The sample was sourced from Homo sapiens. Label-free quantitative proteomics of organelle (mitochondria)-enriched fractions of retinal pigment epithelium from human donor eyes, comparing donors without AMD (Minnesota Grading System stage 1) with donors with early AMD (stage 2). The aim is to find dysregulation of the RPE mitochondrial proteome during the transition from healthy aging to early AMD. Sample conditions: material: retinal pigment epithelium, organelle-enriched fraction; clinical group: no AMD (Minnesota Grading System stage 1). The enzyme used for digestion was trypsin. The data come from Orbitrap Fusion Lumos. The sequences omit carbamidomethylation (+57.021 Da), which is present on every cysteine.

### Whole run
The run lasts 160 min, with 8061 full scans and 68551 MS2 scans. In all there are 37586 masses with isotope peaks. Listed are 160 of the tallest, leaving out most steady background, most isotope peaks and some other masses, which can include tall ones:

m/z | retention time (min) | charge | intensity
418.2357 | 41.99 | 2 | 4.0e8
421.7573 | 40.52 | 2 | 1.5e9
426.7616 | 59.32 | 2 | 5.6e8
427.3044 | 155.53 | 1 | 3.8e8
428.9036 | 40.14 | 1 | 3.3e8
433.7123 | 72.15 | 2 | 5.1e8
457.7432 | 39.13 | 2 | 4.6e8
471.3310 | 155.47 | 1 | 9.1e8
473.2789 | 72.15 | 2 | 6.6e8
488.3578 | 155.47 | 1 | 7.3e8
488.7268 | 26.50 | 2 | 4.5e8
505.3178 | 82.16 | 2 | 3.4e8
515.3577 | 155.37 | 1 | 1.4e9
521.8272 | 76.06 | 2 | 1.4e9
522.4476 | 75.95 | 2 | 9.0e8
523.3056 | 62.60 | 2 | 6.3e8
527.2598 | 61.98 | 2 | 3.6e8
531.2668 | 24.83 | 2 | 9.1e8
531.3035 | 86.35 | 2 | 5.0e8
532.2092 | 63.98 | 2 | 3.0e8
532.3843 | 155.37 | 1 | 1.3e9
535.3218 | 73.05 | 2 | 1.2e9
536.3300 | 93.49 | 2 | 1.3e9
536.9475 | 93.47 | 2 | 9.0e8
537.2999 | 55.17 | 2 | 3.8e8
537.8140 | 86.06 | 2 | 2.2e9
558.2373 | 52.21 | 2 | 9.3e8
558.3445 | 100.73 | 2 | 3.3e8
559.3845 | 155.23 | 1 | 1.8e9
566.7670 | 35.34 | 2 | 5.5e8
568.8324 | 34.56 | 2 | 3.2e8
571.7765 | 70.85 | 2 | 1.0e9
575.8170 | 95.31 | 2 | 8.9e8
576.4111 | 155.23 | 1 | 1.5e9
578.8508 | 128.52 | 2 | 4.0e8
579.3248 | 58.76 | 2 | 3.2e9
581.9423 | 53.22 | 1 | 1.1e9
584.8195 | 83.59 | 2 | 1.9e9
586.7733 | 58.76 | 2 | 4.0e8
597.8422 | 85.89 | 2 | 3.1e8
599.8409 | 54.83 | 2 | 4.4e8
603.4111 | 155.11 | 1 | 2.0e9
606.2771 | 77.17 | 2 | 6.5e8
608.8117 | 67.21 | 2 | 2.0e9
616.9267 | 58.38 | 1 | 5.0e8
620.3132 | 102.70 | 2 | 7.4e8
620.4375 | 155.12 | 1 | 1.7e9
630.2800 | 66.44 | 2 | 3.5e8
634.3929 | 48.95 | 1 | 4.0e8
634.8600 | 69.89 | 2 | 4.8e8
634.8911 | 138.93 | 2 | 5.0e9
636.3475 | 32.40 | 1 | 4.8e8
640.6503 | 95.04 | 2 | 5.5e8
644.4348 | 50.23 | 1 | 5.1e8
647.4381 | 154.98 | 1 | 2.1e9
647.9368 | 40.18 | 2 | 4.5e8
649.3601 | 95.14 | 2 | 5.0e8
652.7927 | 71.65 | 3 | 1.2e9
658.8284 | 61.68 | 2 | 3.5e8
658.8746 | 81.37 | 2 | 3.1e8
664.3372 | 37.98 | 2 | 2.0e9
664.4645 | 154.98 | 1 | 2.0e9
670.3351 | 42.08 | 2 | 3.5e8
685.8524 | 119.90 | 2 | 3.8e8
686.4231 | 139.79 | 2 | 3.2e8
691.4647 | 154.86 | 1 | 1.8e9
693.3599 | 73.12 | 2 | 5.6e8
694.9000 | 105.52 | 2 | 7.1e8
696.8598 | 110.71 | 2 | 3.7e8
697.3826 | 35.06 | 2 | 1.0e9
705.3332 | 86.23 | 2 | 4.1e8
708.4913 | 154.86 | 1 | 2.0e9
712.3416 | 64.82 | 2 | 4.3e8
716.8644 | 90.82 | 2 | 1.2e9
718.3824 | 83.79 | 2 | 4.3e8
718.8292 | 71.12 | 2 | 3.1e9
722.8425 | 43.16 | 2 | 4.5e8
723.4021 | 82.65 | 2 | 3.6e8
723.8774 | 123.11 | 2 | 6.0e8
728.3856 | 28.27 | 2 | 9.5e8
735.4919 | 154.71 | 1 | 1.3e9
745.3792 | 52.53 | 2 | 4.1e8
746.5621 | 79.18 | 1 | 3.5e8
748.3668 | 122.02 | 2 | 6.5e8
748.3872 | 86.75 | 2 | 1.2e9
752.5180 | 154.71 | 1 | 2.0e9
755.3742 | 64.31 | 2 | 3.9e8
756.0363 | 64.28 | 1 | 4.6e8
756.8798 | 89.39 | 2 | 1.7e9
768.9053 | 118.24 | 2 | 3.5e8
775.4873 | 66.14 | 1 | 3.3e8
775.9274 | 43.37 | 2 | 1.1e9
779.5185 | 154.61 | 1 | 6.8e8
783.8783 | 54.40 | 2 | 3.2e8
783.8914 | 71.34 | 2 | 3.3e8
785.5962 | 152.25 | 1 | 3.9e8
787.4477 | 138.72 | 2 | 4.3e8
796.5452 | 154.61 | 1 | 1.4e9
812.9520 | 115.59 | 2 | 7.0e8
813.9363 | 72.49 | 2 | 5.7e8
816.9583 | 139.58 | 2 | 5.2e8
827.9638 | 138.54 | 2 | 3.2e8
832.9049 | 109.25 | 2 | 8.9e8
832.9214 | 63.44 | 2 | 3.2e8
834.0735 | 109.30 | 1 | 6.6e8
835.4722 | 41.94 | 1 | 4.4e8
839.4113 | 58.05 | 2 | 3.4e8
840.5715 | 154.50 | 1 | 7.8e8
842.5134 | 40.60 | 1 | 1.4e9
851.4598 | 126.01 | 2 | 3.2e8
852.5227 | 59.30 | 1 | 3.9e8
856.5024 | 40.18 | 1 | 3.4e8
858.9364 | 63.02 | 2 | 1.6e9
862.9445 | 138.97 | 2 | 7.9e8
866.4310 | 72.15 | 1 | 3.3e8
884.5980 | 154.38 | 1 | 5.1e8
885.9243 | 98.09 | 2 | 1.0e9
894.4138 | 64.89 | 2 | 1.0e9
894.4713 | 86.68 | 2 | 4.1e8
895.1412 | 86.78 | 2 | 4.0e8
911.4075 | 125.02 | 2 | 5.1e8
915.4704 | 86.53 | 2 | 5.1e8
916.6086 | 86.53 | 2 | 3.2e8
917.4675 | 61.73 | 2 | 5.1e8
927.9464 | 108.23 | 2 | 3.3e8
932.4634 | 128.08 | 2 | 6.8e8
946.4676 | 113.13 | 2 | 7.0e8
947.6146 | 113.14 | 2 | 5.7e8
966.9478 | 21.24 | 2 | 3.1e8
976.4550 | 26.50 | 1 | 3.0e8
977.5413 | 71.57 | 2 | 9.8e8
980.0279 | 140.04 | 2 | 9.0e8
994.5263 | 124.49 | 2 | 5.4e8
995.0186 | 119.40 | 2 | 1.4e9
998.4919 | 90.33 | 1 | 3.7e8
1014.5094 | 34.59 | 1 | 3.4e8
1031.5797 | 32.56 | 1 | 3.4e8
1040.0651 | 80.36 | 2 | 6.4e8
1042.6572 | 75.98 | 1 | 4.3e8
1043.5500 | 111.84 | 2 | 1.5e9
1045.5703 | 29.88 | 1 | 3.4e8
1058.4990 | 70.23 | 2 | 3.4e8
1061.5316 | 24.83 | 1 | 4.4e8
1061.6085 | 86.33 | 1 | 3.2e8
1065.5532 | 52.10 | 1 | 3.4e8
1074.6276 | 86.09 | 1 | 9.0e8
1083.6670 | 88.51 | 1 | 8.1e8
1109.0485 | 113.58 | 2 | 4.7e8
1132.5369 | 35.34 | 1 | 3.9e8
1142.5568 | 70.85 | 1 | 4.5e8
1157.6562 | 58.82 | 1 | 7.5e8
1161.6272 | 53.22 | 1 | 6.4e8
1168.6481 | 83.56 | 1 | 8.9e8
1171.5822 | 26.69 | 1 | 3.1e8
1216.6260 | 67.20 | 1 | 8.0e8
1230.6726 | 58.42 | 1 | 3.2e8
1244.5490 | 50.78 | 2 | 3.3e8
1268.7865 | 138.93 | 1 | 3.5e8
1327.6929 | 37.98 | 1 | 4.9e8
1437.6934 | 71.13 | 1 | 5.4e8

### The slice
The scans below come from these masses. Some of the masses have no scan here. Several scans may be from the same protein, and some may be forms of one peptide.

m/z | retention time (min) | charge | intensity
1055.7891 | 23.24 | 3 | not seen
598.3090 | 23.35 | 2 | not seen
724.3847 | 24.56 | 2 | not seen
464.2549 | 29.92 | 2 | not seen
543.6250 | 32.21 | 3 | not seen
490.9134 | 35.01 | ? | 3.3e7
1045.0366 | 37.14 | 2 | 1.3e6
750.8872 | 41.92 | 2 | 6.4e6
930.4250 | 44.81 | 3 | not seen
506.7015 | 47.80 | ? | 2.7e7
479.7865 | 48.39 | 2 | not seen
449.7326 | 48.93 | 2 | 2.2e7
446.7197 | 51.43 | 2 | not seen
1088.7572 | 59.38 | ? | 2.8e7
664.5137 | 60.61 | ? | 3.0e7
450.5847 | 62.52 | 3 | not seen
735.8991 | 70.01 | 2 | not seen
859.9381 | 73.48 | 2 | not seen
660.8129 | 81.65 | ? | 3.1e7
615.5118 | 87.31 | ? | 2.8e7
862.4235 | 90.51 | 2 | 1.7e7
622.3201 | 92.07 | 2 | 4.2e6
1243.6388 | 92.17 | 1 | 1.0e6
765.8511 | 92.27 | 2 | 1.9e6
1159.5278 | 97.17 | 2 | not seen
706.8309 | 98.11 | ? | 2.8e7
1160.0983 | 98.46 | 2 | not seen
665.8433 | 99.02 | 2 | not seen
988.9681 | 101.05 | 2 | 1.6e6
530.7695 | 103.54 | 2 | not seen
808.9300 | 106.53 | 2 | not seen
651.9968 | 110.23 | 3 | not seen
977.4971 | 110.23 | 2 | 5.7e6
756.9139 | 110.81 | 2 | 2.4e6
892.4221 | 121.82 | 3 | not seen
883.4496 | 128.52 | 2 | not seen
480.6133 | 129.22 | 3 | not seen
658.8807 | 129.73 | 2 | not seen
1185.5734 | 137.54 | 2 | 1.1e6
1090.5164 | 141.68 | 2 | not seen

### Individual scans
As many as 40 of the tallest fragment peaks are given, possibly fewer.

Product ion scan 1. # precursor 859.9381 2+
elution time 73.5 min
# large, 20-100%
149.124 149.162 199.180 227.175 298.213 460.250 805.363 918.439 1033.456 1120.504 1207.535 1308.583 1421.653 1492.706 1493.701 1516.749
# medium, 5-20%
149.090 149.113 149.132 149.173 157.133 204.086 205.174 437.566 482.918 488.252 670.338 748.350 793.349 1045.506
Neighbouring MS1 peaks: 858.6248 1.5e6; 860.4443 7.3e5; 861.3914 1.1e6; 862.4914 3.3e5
Ions assigned: 199.180 is a2; 227.175 is b2; 298.213 is b3; 460.250 is y4; 748.350 is y6; 805.363 is y7; 918.439 is y8; 1033.456 is y9; 1120.504 is y10; 1207.535 is y11; 1308.583 is y12; 1421.653 is y13; 1492.706 is y14; 1493.701 is y14 iso1
Peptide call: LLALTSSDLGCQPSRT [0.99]

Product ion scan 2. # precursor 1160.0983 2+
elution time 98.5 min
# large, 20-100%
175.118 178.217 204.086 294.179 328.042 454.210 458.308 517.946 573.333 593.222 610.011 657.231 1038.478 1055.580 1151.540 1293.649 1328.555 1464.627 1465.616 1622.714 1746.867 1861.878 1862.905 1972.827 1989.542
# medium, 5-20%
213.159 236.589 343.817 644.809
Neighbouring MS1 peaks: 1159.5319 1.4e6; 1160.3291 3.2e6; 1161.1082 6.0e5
Ions assigned: 175.118 is y1; 213.159 is b2; 458.308 is y4; 573.333 is y5; 1055.580 is b11; 1746.867 is b17; 1861.878 is b18
Peptide call: VLVSLSAGGRDEGNYLDDALVR [0.60]

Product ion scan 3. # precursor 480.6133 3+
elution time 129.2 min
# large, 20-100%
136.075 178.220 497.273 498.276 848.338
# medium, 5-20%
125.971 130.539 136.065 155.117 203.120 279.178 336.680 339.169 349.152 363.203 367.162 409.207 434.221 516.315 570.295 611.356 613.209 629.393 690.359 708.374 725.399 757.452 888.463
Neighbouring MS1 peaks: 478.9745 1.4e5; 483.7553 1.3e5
Ions assigned: 203.120 is a2; 516.315 is y4; 570.295 is b5; 629.393 is y5; 757.452 is y6
Peptide call: VMEPILQILQQK [0.90]

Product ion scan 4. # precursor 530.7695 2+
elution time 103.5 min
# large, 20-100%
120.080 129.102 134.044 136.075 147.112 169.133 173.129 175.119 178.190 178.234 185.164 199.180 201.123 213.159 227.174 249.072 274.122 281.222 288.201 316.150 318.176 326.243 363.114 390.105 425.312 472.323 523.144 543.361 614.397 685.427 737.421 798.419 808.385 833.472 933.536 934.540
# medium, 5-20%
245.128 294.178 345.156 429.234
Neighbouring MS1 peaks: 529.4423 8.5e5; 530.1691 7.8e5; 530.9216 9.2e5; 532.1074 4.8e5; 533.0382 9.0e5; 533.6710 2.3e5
Ions assigned: 134.044 is y1; 185.164 is a2; 213.159 is b2; 249.072 is y2; 326.243 is b3; 363.114 is y4; 390.105 is internal CGGD; 425.312 is b4; 523.144 is y5
Peptide call: VLLVLCGGDD [0.99]

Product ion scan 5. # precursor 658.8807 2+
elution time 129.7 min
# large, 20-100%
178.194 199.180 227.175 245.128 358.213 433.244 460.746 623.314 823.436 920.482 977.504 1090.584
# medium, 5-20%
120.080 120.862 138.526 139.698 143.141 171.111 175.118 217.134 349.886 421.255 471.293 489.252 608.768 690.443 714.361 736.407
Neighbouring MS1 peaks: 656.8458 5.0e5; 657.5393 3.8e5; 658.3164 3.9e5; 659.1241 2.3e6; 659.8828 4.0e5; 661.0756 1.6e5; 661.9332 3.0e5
Ions assigned: 120.080 is imm F; 171.111 is internal LG; 175.118 is y1; 199.180 is a2; 227.175 is b2; 421.255 is y3; 460.746 is y8++; 489.252 is y9++; 623.314 is y5; 736.407 is y6; 823.436 is y7; 920.482 is y8; 977.504 is y9; 1090.584 is y10
Peptide call: LLLGPSISDVFR [0.99]

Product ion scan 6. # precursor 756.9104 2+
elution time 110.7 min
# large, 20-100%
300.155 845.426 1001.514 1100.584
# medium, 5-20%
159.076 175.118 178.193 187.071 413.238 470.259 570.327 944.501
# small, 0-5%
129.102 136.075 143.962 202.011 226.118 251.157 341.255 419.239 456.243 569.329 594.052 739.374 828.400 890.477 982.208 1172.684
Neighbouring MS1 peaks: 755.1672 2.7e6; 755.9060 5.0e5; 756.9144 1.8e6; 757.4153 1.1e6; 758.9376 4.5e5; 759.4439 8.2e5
Ions assigned: 159.076 is a2; 175.118 is y1; 187.071 is b2; 226.118 is internal PAG; 300.155 is b3; 413.238 is b4; 419.239 is y3; 569.329 is b6; 828.400 is y8-NH3; 845.426 is y8; 944.501 is y9; 1001.514 is y10; 1100.584 is y11
Peptide call: DALLVGVPAGSNPFR [0.99]

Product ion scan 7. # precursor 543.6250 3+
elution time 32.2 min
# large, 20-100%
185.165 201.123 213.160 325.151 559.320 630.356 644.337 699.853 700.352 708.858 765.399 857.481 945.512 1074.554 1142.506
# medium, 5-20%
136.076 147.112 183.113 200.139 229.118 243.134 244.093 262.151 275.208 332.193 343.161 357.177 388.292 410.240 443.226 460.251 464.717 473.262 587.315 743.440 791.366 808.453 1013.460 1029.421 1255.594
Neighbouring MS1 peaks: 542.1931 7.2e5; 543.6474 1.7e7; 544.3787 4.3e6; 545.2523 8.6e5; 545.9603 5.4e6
Ions assigned: 136.076 is imm Y; 147.112 is y1; 185.165 is a2; 213.160 is b2; 243.134 is internal LE; 244.093 is internal EN; 275.208 is y2; 357.177 is internal LEN; 388.292 is y3; 473.262 is y7++; 587.315 is y9++; 644.337 is y10++; 699.853 is y11-H2O++; 700.352 is y11-H2O++ iso1; 708.858 is y11++; 765.399 is y12++; 808.453 is y6; 945.512 is y7; 1074.554 is y8
Peptide call: VLENVEHYQELKK [0.99]
Looks chimeric with: EVNLAVQNAK (2+, m/z 543.30): 229.118 is b2; 332.193 is y3; 343.161 is b3; 460.251 is y4; 559.320 is y5; 630.356 is y6; 743.440 is y7; 857.481 is y8

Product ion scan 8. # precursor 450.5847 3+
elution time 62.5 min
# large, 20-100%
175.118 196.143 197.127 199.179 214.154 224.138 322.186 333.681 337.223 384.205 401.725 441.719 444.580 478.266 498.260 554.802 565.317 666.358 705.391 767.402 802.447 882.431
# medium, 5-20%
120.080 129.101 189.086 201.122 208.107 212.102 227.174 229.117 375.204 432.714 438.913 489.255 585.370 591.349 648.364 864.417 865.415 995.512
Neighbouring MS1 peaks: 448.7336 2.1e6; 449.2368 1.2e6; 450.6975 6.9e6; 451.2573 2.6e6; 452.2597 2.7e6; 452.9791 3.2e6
Ions assigned: 120.080 is imm F; 175.118 is y1; 199.179 is internal LL-CO; 201.122 is internal LD-CO; 214.154 is a2; 224.138 is b2-H2O; 227.174 is internal LL; 229.117 is internal LD; 322.186 is y2; 333.681 is y5++; 337.223 is b3-H2O; 375.204 is y6-H2O++; 384.205 is y6++; 432.714 is y7-H2O++; 441.719 is y7++; 444.580 is p-H2O+++; 489.255 is y8-H2O++; 498.260 is y8++; 554.802 is y9++; 666.358 is y5; 767.402 is y6; 864.417 is y7-H2O; 882.431 is y7; 995.512 is y8
Peptide call: QLLLDTTDKFR [0.99]

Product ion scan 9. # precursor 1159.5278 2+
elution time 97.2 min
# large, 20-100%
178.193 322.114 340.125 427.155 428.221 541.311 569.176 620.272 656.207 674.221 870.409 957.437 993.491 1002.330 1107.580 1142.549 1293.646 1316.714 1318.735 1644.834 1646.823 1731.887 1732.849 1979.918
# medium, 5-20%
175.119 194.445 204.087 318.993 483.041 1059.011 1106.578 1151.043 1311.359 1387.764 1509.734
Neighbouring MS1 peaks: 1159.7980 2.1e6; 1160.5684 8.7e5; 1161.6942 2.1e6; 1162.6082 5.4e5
Ions assigned: 175.119 is y1; 322.114 is b3-H2O; 340.125 is b3; 427.155 is b4; 569.176 is b5-H2O; 656.207 is b6-H2O; 674.221 is b6; 993.491 is y9; 1002.330 is b9; 1106.578 is y10; 1107.580 is y10 iso1; 1316.714 is y12; 1387.764 is y13; 1644.834 is y15; 1731.887 is y16
Peptide call: SDHSCSPCAPIIGEYAGEVLR [0.90]

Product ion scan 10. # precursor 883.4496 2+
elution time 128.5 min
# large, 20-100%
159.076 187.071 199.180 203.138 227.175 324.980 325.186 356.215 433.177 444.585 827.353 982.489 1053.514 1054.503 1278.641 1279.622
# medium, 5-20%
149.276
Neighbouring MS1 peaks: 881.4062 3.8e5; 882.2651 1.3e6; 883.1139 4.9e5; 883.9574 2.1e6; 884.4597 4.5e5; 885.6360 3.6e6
Ions assigned: 159.076 is internal AD-CO; 187.071 is internal AD; 199.180 is a2; 203.138 is y2; 227.175 is b2; 325.186 is internal PQV; 356.215 is b3; 982.489 is b8; 1053.514 is b9; 1278.641 is b11; 1279.622 is y12
Peptide call: LLEMNLMHAPQVADAI [0.90]

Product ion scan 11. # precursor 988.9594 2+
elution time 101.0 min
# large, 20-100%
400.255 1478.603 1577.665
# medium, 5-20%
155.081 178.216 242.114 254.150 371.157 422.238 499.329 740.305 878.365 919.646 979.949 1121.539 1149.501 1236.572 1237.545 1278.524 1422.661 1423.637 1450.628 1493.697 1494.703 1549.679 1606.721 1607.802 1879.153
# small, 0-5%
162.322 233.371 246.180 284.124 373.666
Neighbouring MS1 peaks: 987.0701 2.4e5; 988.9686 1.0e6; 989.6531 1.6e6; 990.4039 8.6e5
Ions assigned: 155.081 is internal PG; 242.114 is b3; 246.180 is y2; 254.150 is internal VPG; 284.124 is internal PGE; 371.157 is b4; 400.255 is y4; 499.329 is y5; 878.365 is b8; 1236.572 is y12; 1278.524 is b12; 1422.661 is y13; 1478.603 is b14; 1493.697 is y14; 1494.703 is y14 iso1; 1549.679 is a15; 1577.665 is b15
Peptide call: SPGELAWDAAEEAEVPGVK plus a sodium ion in place of a proton (+21.982 Da), site not determined [0.90]

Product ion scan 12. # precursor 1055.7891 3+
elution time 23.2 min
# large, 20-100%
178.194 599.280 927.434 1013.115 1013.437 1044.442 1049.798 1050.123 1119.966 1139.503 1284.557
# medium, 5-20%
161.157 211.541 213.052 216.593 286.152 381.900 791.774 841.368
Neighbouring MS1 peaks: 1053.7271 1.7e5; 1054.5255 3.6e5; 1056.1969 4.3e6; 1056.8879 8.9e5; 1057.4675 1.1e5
Ions assigned: 286.152 is b2; 599.280 is b5; 841.368 is b16++; 927.434 is y9; 1049.798 is p-H2O+++; 1050.123 is p-NH3+++; 1119.966 is b21++; 1139.503 is y11
Peptide call: ERSPEGPREEEAAGGEEESPDSSPHGEASR [0.60]

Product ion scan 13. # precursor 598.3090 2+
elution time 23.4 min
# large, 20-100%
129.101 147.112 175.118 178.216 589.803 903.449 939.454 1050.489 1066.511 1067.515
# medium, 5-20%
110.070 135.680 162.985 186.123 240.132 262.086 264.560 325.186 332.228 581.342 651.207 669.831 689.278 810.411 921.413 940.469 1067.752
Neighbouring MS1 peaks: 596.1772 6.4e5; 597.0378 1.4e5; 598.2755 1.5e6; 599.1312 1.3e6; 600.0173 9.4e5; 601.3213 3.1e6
Ions assigned: 129.101 is y1-H2O; 147.112 is y1; 240.132 is b2-NH3; 332.228 is y3; 810.411 is y7; 921.413 is b8; 939.454 is y8; 1050.489 is y9-NH3; 1067.515 is y9
Peptide call: KQEMEAFGKK [0.99]

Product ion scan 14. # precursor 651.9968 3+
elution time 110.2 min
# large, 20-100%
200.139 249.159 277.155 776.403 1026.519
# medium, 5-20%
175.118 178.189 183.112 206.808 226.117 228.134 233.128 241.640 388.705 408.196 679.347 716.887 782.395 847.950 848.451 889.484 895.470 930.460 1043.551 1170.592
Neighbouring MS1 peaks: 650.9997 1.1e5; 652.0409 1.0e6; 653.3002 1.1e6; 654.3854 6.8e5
Ions assigned: 175.118 is y1; 200.139 is a2; 228.134 is b2; 388.705 is y6++; 679.347 is y5; 776.403 is y6; 889.484 is y7
Peptide call: NLEGYVGFANLPNQVYR [0.90]

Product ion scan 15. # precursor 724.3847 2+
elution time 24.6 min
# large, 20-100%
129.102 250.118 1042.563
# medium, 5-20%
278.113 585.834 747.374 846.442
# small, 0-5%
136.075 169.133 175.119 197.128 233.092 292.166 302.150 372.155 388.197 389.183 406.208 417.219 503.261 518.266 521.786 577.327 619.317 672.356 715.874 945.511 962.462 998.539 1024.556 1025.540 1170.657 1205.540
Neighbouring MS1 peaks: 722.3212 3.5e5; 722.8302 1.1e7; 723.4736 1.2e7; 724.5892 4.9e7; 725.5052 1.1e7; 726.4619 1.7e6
Ions assigned: 136.075 is imm Y; 169.133 is internal PV-CO; 175.119 is y1; 197.128 is internal PV; 250.118 is a2; 278.113 is b2; 292.166 is internal YK; 388.197 is b3-H2O; 389.183 is b3-NH3; 406.208 is b3; 417.219 is y4; 503.261 is b4; 518.266 is y5; 521.786 is y10++; 585.834 is y11++; 619.317 is y6; 715.874 is p-NH3++; 747.374 is y7; 846.442 is y8; 945.511 is y9; 1024.556 is y10-H2O; 1025.540 is y10-NH3; 1042.563 is y10; 1170.657 is y11
Peptide call: NYKPVVQTTGNAR [0.99]

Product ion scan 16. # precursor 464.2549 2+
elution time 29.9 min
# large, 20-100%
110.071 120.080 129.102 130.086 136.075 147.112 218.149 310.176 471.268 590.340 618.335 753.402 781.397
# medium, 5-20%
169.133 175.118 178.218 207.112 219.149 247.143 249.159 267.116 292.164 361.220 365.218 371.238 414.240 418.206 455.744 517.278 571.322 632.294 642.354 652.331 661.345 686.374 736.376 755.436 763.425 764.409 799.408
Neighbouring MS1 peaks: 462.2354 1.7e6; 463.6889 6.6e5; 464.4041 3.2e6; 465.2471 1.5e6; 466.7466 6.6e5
Ions assigned: 120.080 is imm F; 129.102 is y1-H2O; 130.086 is y1-NH3; 136.075 is imm Y; 147.112 is y1; 292.164 is y2-H2O; 310.176 is y2; 455.744 is p-NH3++; 471.268 is b5; 590.340 is a6; 618.335 is b6; 753.402 is a7; 781.397 is b7
Peptide call: RGSLGFYK [0.98]
Looks chimeric with: HKEQLLAAEPVR (3+, m/z 464.26): 175.118 is y1; 371.238 is y3; 571.322 is y5; 642.354 is y6; 755.436 is y7

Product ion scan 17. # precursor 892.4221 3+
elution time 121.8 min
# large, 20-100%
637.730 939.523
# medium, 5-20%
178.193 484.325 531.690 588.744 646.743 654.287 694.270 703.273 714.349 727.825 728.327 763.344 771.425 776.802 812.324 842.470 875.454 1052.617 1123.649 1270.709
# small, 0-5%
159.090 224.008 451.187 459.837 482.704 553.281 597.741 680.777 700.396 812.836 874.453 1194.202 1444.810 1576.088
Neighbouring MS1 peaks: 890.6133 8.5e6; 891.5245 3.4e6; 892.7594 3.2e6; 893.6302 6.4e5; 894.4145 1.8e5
Ions assigned: -
Peptide call: none found

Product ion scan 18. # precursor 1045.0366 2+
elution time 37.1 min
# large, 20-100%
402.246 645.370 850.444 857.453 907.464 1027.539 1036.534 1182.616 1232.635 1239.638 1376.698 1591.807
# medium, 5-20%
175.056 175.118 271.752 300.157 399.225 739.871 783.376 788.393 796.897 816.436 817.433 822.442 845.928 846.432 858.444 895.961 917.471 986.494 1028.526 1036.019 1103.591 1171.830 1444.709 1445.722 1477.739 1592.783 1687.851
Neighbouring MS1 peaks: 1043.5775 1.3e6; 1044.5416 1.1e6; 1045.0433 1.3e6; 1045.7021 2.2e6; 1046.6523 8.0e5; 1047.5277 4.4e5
Ions assigned: 175.118 is y1; 300.157 is b3; 399.225 is b4; 402.246 is y3; 645.370 is y5; 845.928 is y15++; 846.432 is y15++ iso1; 850.444 is b8; 857.453 is y7; 907.464 is b9; 986.494 is y8; 1036.534 is p-NH3++; 1103.591 is b11; 1182.616 is y10; 1232.635 is b12; 1239.638 is y11; 1376.698 is y12; 1444.709 is b14; 1445.722 is b14 iso1; 1477.739 is y13; 1591.807 is y14; 1687.851 is b16
Peptide call: LGEVVNTHGPVEPDKDNIR [0.99]

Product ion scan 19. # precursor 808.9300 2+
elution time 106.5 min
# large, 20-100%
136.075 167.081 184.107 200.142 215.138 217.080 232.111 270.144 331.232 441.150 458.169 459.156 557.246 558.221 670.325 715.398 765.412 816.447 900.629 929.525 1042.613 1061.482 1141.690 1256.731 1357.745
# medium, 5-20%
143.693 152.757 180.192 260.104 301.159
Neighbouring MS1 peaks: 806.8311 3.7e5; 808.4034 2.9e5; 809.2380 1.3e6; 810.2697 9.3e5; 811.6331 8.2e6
Ions assigned: 215.138 is internal LT; 217.080 is internal TD; 232.111 is a2; 260.104 is b2; 270.144 is internal TPA; 331.232 is y3; 458.169 is b4-H2O; 459.156 is b4-NH3; 557.246 is b5-H2O; 558.221 is b5-NH3; 670.325 is b6-H2O; 715.398 is y7; 816.447 is y8; 929.525 is y9; 1042.613 is y10; 1141.690 is y11; 1256.731 is y12; 1357.745 is y13
Peptide call: QMTDVLLTPATDALK [0.99]

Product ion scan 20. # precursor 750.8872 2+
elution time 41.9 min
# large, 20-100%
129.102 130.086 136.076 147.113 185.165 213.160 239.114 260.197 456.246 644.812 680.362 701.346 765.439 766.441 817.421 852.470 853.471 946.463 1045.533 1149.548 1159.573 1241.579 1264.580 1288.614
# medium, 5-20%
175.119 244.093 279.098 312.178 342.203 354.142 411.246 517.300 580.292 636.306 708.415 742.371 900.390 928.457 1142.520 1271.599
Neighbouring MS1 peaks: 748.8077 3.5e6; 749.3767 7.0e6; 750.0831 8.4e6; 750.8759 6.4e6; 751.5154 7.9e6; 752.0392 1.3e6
Relative to scan 7, this peptide measures about 128.09 Da lighter. Recurring here: that scan's b2 and y1. Shifted by that mass, divided by the ion's charge: scan 7's y3 to 260.197 (y2 here), y6 to 680.362 (y5 here), y7 to 817.421 (y6 here), y8 to 946.463 (y7 here), y10++ to 580.292 (y9++ here).
Ions assigned: 129.102 is y1-H2O; 130.086 is y1-NH3; 136.076 is imm Y; 147.113 is y1; 185.165 is a2; 213.160 is b2; 244.093 is internal EN; 260.197 is y2; 342.203 is b3; 456.246 is b4; 517.300 is y4; 580.292 is y9++; 644.812 is y10++; 680.362 is y5; 742.371 is p-NH3++; 817.421 is y6; 928.457 is y7-H2O; 946.463 is y7; 1045.533 is y8; 1159.573 is y9; 1241.579 is b10; 1271.599 is y10-NH3; 1288.614 is y10
Peptide call: VLENVEHYQELK [0.99]

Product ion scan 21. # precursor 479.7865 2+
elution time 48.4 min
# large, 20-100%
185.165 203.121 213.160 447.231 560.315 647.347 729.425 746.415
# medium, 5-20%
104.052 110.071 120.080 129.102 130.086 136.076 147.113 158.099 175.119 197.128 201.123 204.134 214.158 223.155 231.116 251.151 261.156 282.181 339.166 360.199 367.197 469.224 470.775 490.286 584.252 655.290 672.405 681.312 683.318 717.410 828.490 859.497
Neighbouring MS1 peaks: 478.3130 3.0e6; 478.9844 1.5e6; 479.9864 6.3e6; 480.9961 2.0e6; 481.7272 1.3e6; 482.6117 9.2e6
Ions assigned: 175.119 is y1; 185.165 is a2; 201.123 is internal SL; 213.160 is b2; 360.199 is y4; 447.231 is y5; 560.315 is y6; 647.347 is y7; 746.415 is y8; 859.497 is y9
Peptide call: VLVSLSAGGR [0.99]

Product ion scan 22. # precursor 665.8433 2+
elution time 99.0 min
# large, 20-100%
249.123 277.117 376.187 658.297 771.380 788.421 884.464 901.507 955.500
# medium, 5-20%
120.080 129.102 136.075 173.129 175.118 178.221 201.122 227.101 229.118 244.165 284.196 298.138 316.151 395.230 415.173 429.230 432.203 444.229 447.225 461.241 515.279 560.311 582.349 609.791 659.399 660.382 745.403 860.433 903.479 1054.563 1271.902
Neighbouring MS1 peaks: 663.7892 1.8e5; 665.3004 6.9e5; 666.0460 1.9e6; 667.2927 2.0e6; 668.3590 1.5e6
Ions assigned: 120.080 is imm F; 175.118 is y1; 201.122 is internal EV-CO; 227.101 is internal PE; 229.118 is internal EV; 249.123 is a2; 277.117 is b2; 284.196 is internal VAL; 376.187 is b3; 415.173 is y3-NH3; 432.203 is y3; 447.225 is b4; 560.311 is b5; 658.297 is y5; 771.380 is y6; 884.464 is y7; 955.500 is y8; 1054.563 is y9
Peptide call: FEVALLPEPCR [0.99]

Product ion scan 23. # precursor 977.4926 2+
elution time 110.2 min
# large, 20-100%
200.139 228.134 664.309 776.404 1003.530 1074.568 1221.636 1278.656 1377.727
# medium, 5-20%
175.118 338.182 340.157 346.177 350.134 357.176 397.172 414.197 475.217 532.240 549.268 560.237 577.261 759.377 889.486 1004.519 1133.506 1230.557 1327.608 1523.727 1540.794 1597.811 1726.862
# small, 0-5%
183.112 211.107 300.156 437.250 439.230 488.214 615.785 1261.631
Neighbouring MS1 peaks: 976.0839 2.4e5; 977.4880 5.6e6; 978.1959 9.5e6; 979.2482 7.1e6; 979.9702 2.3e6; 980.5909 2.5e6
Same neutral mass as scan 14, at another charge and at about the same time. The peaks in common include scan 14's b2, y1, y6 and y7.
Ions assigned: 175.118 is y1; 200.139 is a2; 211.107 is b2-NH3; 228.134 is b2; 300.156 is internal LEG; 338.182 is y2; 350.134 is internal EGY; 357.176 is b3; 397.172 is b4-NH3; 414.197 is b4; 437.250 is y3; 439.230 is internal NLPN; 549.268 is a5; 560.237 is b5-NH3; 577.261 is b5; 759.377 is y6-NH3; 776.404 is y6; 889.486 is y7; 1003.530 is y8; 1074.568 is y9; 1221.636 is y10; 1261.631 is y11-NH3; 1278.656 is y11; 1377.727 is y12; 1540.794 is y13; 1597.811 is y14; 1726.862 is y15
Peptide call: NLEGYVGFANLPNQVYR [0.99]
Looks chimeric with: LLSQEEGEYFNVPVPPEGSEANEELR (3+, m/z 978.13): 1133.506 is y10; 1230.557 is y11; 1327.608 is y12; 1523.727 is y14

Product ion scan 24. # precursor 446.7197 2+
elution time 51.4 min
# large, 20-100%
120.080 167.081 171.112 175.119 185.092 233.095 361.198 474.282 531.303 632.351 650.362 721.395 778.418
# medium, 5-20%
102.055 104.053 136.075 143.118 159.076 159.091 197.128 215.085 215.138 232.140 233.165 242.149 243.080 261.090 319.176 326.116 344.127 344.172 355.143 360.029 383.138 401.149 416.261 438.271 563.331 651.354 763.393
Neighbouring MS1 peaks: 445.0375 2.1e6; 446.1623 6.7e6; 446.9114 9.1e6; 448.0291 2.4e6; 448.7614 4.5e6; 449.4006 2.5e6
Ions assigned: 102.055 is a1; 104.053 is imm M; 159.076 is internal TG; 159.091 is imm W; 175.119 is y1; 233.095 is a2; 243.080 is b2-H2O; 261.090 is b2; 344.127 is b3-H2O; 344.172 is y2-NH3; 361.198 is y2; 401.149 is b4-H2O; 474.282 is y3; 531.303 is y4; 632.351 is y5; 763.393 is y6
Peptide call: EMTGIWR [0.85]; alternatively EMTGLWR [0.15]
The I/L forms fit the peaks equally well.
Looks chimeric with: IGASFLQR (2+, m/z 446.25): 171.112 is b2; 242.149 is b3; 416.261 is y3; 563.331 is y4; 650.362 is y5; 721.395 is y6; 778.418 is y7

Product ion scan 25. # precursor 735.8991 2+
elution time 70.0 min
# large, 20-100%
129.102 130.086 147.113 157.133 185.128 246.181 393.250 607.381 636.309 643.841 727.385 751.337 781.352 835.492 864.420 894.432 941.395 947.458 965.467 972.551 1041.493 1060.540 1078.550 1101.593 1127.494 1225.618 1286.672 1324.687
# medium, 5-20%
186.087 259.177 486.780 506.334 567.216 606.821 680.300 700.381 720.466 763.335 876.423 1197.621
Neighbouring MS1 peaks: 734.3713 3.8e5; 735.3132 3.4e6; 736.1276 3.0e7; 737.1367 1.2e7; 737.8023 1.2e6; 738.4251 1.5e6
Ions assigned: 129.102 is y1-H2O; 130.086 is y1-NH3; 147.113 is y1; 157.133 is a2; 185.128 is b2; 186.087 is internal GQ; 246.181 is y2; 393.250 is y3; 486.780 is y8++; 506.334 is y4; 606.821 is y10-NH3++; 607.381 is y5; 636.309 is b6; 643.841 is y11++; 700.381 is y12++; 720.466 is y6; 727.385 is p-NH3++; 751.337 is b7; 835.492 is y7; 864.420 is b8; 947.458 is b9-H2O; 965.467 is b9; 972.551 is y8; 1060.540 is b10-H2O; 1078.550 is b10; 1101.593 is y9; 1197.621 is a11; 1225.618 is b11; 1286.672 is y11; 1324.687 is b12
Peptide call: ALGQEHDITLFVK [0.99]

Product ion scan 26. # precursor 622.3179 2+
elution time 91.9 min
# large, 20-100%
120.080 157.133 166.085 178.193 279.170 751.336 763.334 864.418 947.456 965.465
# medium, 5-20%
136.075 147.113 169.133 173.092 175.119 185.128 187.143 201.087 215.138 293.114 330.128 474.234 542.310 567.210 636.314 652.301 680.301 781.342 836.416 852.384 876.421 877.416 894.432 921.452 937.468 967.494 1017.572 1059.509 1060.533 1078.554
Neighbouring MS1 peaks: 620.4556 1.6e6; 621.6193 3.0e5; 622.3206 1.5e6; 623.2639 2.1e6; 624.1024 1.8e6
Relative to scan 25, the neutral mass is about 227.16 Da lighter. Recurring here: scan 25's b2, b6, b7, b8, b9 and b10. Moved by the same mass: scan 25's y3 to 166.085 (y1 here), y4 to 279.170 (y2 here), y11 to 1059.509 (y9 here).
Ions assigned: 120.080 is imm F; 157.133 is a2; 166.085 is y1; 185.128 is b2; 187.143 is internal IT-CO; 215.138 is internal IT; 279.170 is y2; 474.234 is b9-H2O++; 636.314 is b6; 751.336 is b7; 864.418 is b8; 937.468 is a9; 947.456 is b9-H2O; 965.465 is b9; 1059.509 is y9; 1060.533 is b10-H2O; 1078.554 is b10
Peptide call: ALGQEHDITLF [0.99]

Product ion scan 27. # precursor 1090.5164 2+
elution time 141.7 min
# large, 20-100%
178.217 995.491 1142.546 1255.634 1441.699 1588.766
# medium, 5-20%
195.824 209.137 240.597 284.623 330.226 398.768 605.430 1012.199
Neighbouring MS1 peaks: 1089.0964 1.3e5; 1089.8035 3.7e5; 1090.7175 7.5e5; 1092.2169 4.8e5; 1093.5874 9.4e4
Ions assigned: 995.491 is y9; 1142.546 is y10; 1255.634 is y11; 1441.699 is y13; 1588.766 is y14
Peptide call: YAEDIFGELFTQANTFASR [0.90]

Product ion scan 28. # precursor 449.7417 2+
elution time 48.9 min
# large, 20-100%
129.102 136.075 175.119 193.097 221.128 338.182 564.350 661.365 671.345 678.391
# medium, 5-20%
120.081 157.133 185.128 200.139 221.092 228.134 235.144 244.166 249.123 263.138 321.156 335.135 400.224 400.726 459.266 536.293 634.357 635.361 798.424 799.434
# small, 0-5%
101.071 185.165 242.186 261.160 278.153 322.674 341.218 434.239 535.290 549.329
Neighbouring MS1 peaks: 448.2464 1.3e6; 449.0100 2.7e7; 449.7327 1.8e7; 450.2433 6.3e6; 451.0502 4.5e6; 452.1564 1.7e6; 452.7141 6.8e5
Ions assigned: 136.075 is imm Y; 175.119 is y1; 193.097 is a2; 200.139 is internal NL-CO; 221.092 is b2; 228.134 is internal NL; 321.156 is y2-NH3; 335.135 is b3; 338.182 is y2; 341.218 is internal NLI; 434.239 is y3-NH3; 564.350 is y4; 661.365 is y5-NH3; 678.391 is y5
Peptide call: GYNLIYR [0.90]

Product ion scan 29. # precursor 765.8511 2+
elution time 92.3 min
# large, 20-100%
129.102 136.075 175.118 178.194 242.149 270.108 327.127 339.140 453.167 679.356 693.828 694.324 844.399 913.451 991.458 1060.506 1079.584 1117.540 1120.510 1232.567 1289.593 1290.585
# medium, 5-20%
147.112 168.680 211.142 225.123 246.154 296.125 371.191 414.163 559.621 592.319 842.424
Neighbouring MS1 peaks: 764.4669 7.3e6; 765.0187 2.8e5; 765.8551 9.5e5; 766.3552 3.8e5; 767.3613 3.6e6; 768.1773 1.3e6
Ions assigned: 175.118 is y1; 246.154 is y2; 270.108 is internal PGD; 327.127 is internal GPGD; 414.163 is b5; 453.167 is b6-H2O; 592.319 is y5; 679.356 is y6; 693.828 is y13++; 913.451 is y8; 1060.506 is y9; 1117.540 is y10; 1232.567 is y11; 1289.593 is y12; 1290.585 is y12 iso1
Peptide call: SGPGDGFFSSAFQAR [0.99]

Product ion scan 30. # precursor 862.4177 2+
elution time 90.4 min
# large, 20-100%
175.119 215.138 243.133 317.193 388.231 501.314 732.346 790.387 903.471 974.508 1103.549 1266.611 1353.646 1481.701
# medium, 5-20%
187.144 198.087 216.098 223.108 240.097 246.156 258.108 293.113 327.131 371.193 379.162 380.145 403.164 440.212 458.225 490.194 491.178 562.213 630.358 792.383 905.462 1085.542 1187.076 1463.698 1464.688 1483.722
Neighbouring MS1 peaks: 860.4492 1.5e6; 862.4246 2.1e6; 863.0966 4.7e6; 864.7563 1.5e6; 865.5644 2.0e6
Ions assigned: 175.119 is y1; 198.087 is internal QS-H2O; 215.138 is a2; 216.098 is internal QS; 240.097 is internal EQ-H2O; 243.133 is b2; 246.156 is y2; 258.108 is internal EQ; 293.113 is internal YE; 317.193 is y3; 371.193 is b3; 379.162 is internal QSY; 380.145 is internal SYE; 388.231 is y4; 403.164 is internal LCE; 440.212 is b4-H2O; 458.225 is b4; 501.314 is y5; 630.358 is y6; 732.346 is y13-H2O++; 790.387 is y7; 903.471 is y8; 974.508 is y9; 1085.542 is y10-H2O; 1103.549 is y10; 1266.611 is y11; 1353.646 is y12; 1463.698 is y13-H2O; 1464.688 is y13-NH3; 1481.701 is y13
Peptide call: LEQSYEALCELAAAR [0.99]

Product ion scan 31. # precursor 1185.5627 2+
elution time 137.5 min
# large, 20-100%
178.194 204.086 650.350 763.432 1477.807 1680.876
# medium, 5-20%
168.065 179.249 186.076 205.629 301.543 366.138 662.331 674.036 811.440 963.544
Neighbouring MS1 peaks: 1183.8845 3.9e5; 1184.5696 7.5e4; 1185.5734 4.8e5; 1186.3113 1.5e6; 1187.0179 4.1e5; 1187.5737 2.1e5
Ions assigned: 168.065 is HexNAc-2H2O oxonium; 186.076 is HexNAc-H2O oxonium; 204.086 is HexNAc oxonium; 366.138 is HexHexNAc oxonium; 650.350 is y6; 763.432 is y7; 811.440 is b7-NH3; 963.544 is y9; 1477.807 is Y0; 1680.876 is Y1
Peptide call: LN[Glycan:HexNAc2Hex3]WTSLLPASFTK [0.90]

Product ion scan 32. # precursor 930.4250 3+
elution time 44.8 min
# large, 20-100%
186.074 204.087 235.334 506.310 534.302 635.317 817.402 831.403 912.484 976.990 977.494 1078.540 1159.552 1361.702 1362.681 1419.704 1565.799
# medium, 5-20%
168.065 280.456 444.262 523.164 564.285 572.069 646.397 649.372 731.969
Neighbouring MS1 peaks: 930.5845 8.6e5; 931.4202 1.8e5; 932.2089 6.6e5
Ions assigned: -
Peptide call: not identified

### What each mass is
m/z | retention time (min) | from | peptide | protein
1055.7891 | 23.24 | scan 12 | ERSPEGPREEEAAGGEEESPDSSPHGEASR (uncertain) | CLIC6, if the peptide is right
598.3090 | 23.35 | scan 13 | KQEMEAFGKK | SPTBN2
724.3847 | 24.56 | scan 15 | NYKPVVQTTGNAR | NCEH1
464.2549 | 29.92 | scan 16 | RGSLGFYK | SPTBN2
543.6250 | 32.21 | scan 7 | VLENVEHYQELKK | ALG2
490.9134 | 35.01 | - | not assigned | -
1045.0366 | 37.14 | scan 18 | LGEVVNTHGPVEPDKDNIR | NMT1
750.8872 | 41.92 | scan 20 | VLENVEHYQELK | ALG2
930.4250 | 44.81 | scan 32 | not assigned | -
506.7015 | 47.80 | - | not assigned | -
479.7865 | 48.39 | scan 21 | VLVSLSAGGR | ANXA4
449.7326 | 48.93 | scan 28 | GYNLIYR | TMEM192
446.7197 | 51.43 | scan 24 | EMTGIWR | CLIC6 (or a close relative)
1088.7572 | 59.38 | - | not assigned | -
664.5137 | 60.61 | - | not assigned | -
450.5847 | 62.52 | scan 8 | QLLLDTTDKFR | SPTBN2
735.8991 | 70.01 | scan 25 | ALGQEHDITLFVK | CLIC6
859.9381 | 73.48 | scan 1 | LLALTSSDLGCQPSRT | TMEM192
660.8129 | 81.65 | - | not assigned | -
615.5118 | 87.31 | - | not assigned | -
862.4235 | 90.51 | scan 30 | LEQSYEALCELAAAR | SPTBN2
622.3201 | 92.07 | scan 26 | ALGQEHDITLF | CLIC6
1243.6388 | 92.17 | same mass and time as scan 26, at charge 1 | ALGQEHDITLF | CLIC6
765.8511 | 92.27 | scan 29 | SGPGDGFFSSAFQAR | POMT2
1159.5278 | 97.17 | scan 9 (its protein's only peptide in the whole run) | SDHSCSPCAPIIGEYAGEVLR | TSPAN13 (rests on one peptide)
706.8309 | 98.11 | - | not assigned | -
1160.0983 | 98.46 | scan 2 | VLVSLSAGGRDEGNYLDDALVR (uncertain) | ANXA4, if the peptide is right
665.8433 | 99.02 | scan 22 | FEVALLPEPCR | GUCY2D
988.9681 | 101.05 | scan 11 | SPGELAWDAAEEAEVPGVK plus a sodium ion in place of a proton (+21.982 Da), site not determined | CLIC6
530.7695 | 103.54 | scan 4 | VLLVLCGGDD | ANXA4
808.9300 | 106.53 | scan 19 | QMTDVLLTPATDALK | NUP93
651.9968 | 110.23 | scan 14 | NLEGYVGFANLPNQVYR | SEPTIN7
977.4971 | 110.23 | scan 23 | NLEGYVGFANLPNQVYR | SEPTIN7
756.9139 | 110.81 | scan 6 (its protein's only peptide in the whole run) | DALLVGVPAGSNPFR | GNG10 (rests on one peptide)
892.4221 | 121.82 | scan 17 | not assigned | -
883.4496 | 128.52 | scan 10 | LLEMNLMHAPQVADAI | CLTC
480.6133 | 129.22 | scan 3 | VMEPILQILQQK | PI4KA
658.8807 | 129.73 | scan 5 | LLLGPSISDVFR | GANAB
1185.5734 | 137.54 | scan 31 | LN[Glycan:HexNAc2Hex3]WTSLLPASFTK | NCEH1
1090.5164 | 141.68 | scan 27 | YAEDIFGELFTQANTFASR | WASF2

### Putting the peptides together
- Scans 1 and 28: 2 peptides of Transmembrane protein 192 (TMEM192, Q8IY95). These scans cover residues 125-131 and 256-271 of its 271 residues.
- Scans 4 and 21: 2 peptides of Annexin A4 (ANXA4, P09525). These scans cover residues 151-160 and 310-319 of its 319 residues. Scan 2 may belong here too.
- Scans 7 and 20: 2 peptides of Alpha-1,3/1,6-mannosyltransferase ALG2 (ALG2, Q9H553). These scans cover residues 274-286 of its 416 residues.
- Scans 8, 13, 16 and 30: 4 peptides of Spectrin beta chain, non-erythrocytic 2 (SPTBN2, O15020). These scans cover residues 619-633, 1901-1911, 2228-2237 and 2252-2259 of its 2390 residues.
- Scans 11, 24, 25 and 26: 4 peptides of Chloride intracellular channel protein 6 (CLIC6, Q96NY7). These scans cover residues 322-340, 446-458 and 665-671 of its 704 residues. 1 of the peptides could also come from a close relative. Scan 12 may belong here too.
- Scans 15 and 31: 2 peptides of Neutral cholesterol ester hydrolase 1 (NCEH1, Q6PIU2). These scans cover residues 286-311 of its 408 residues.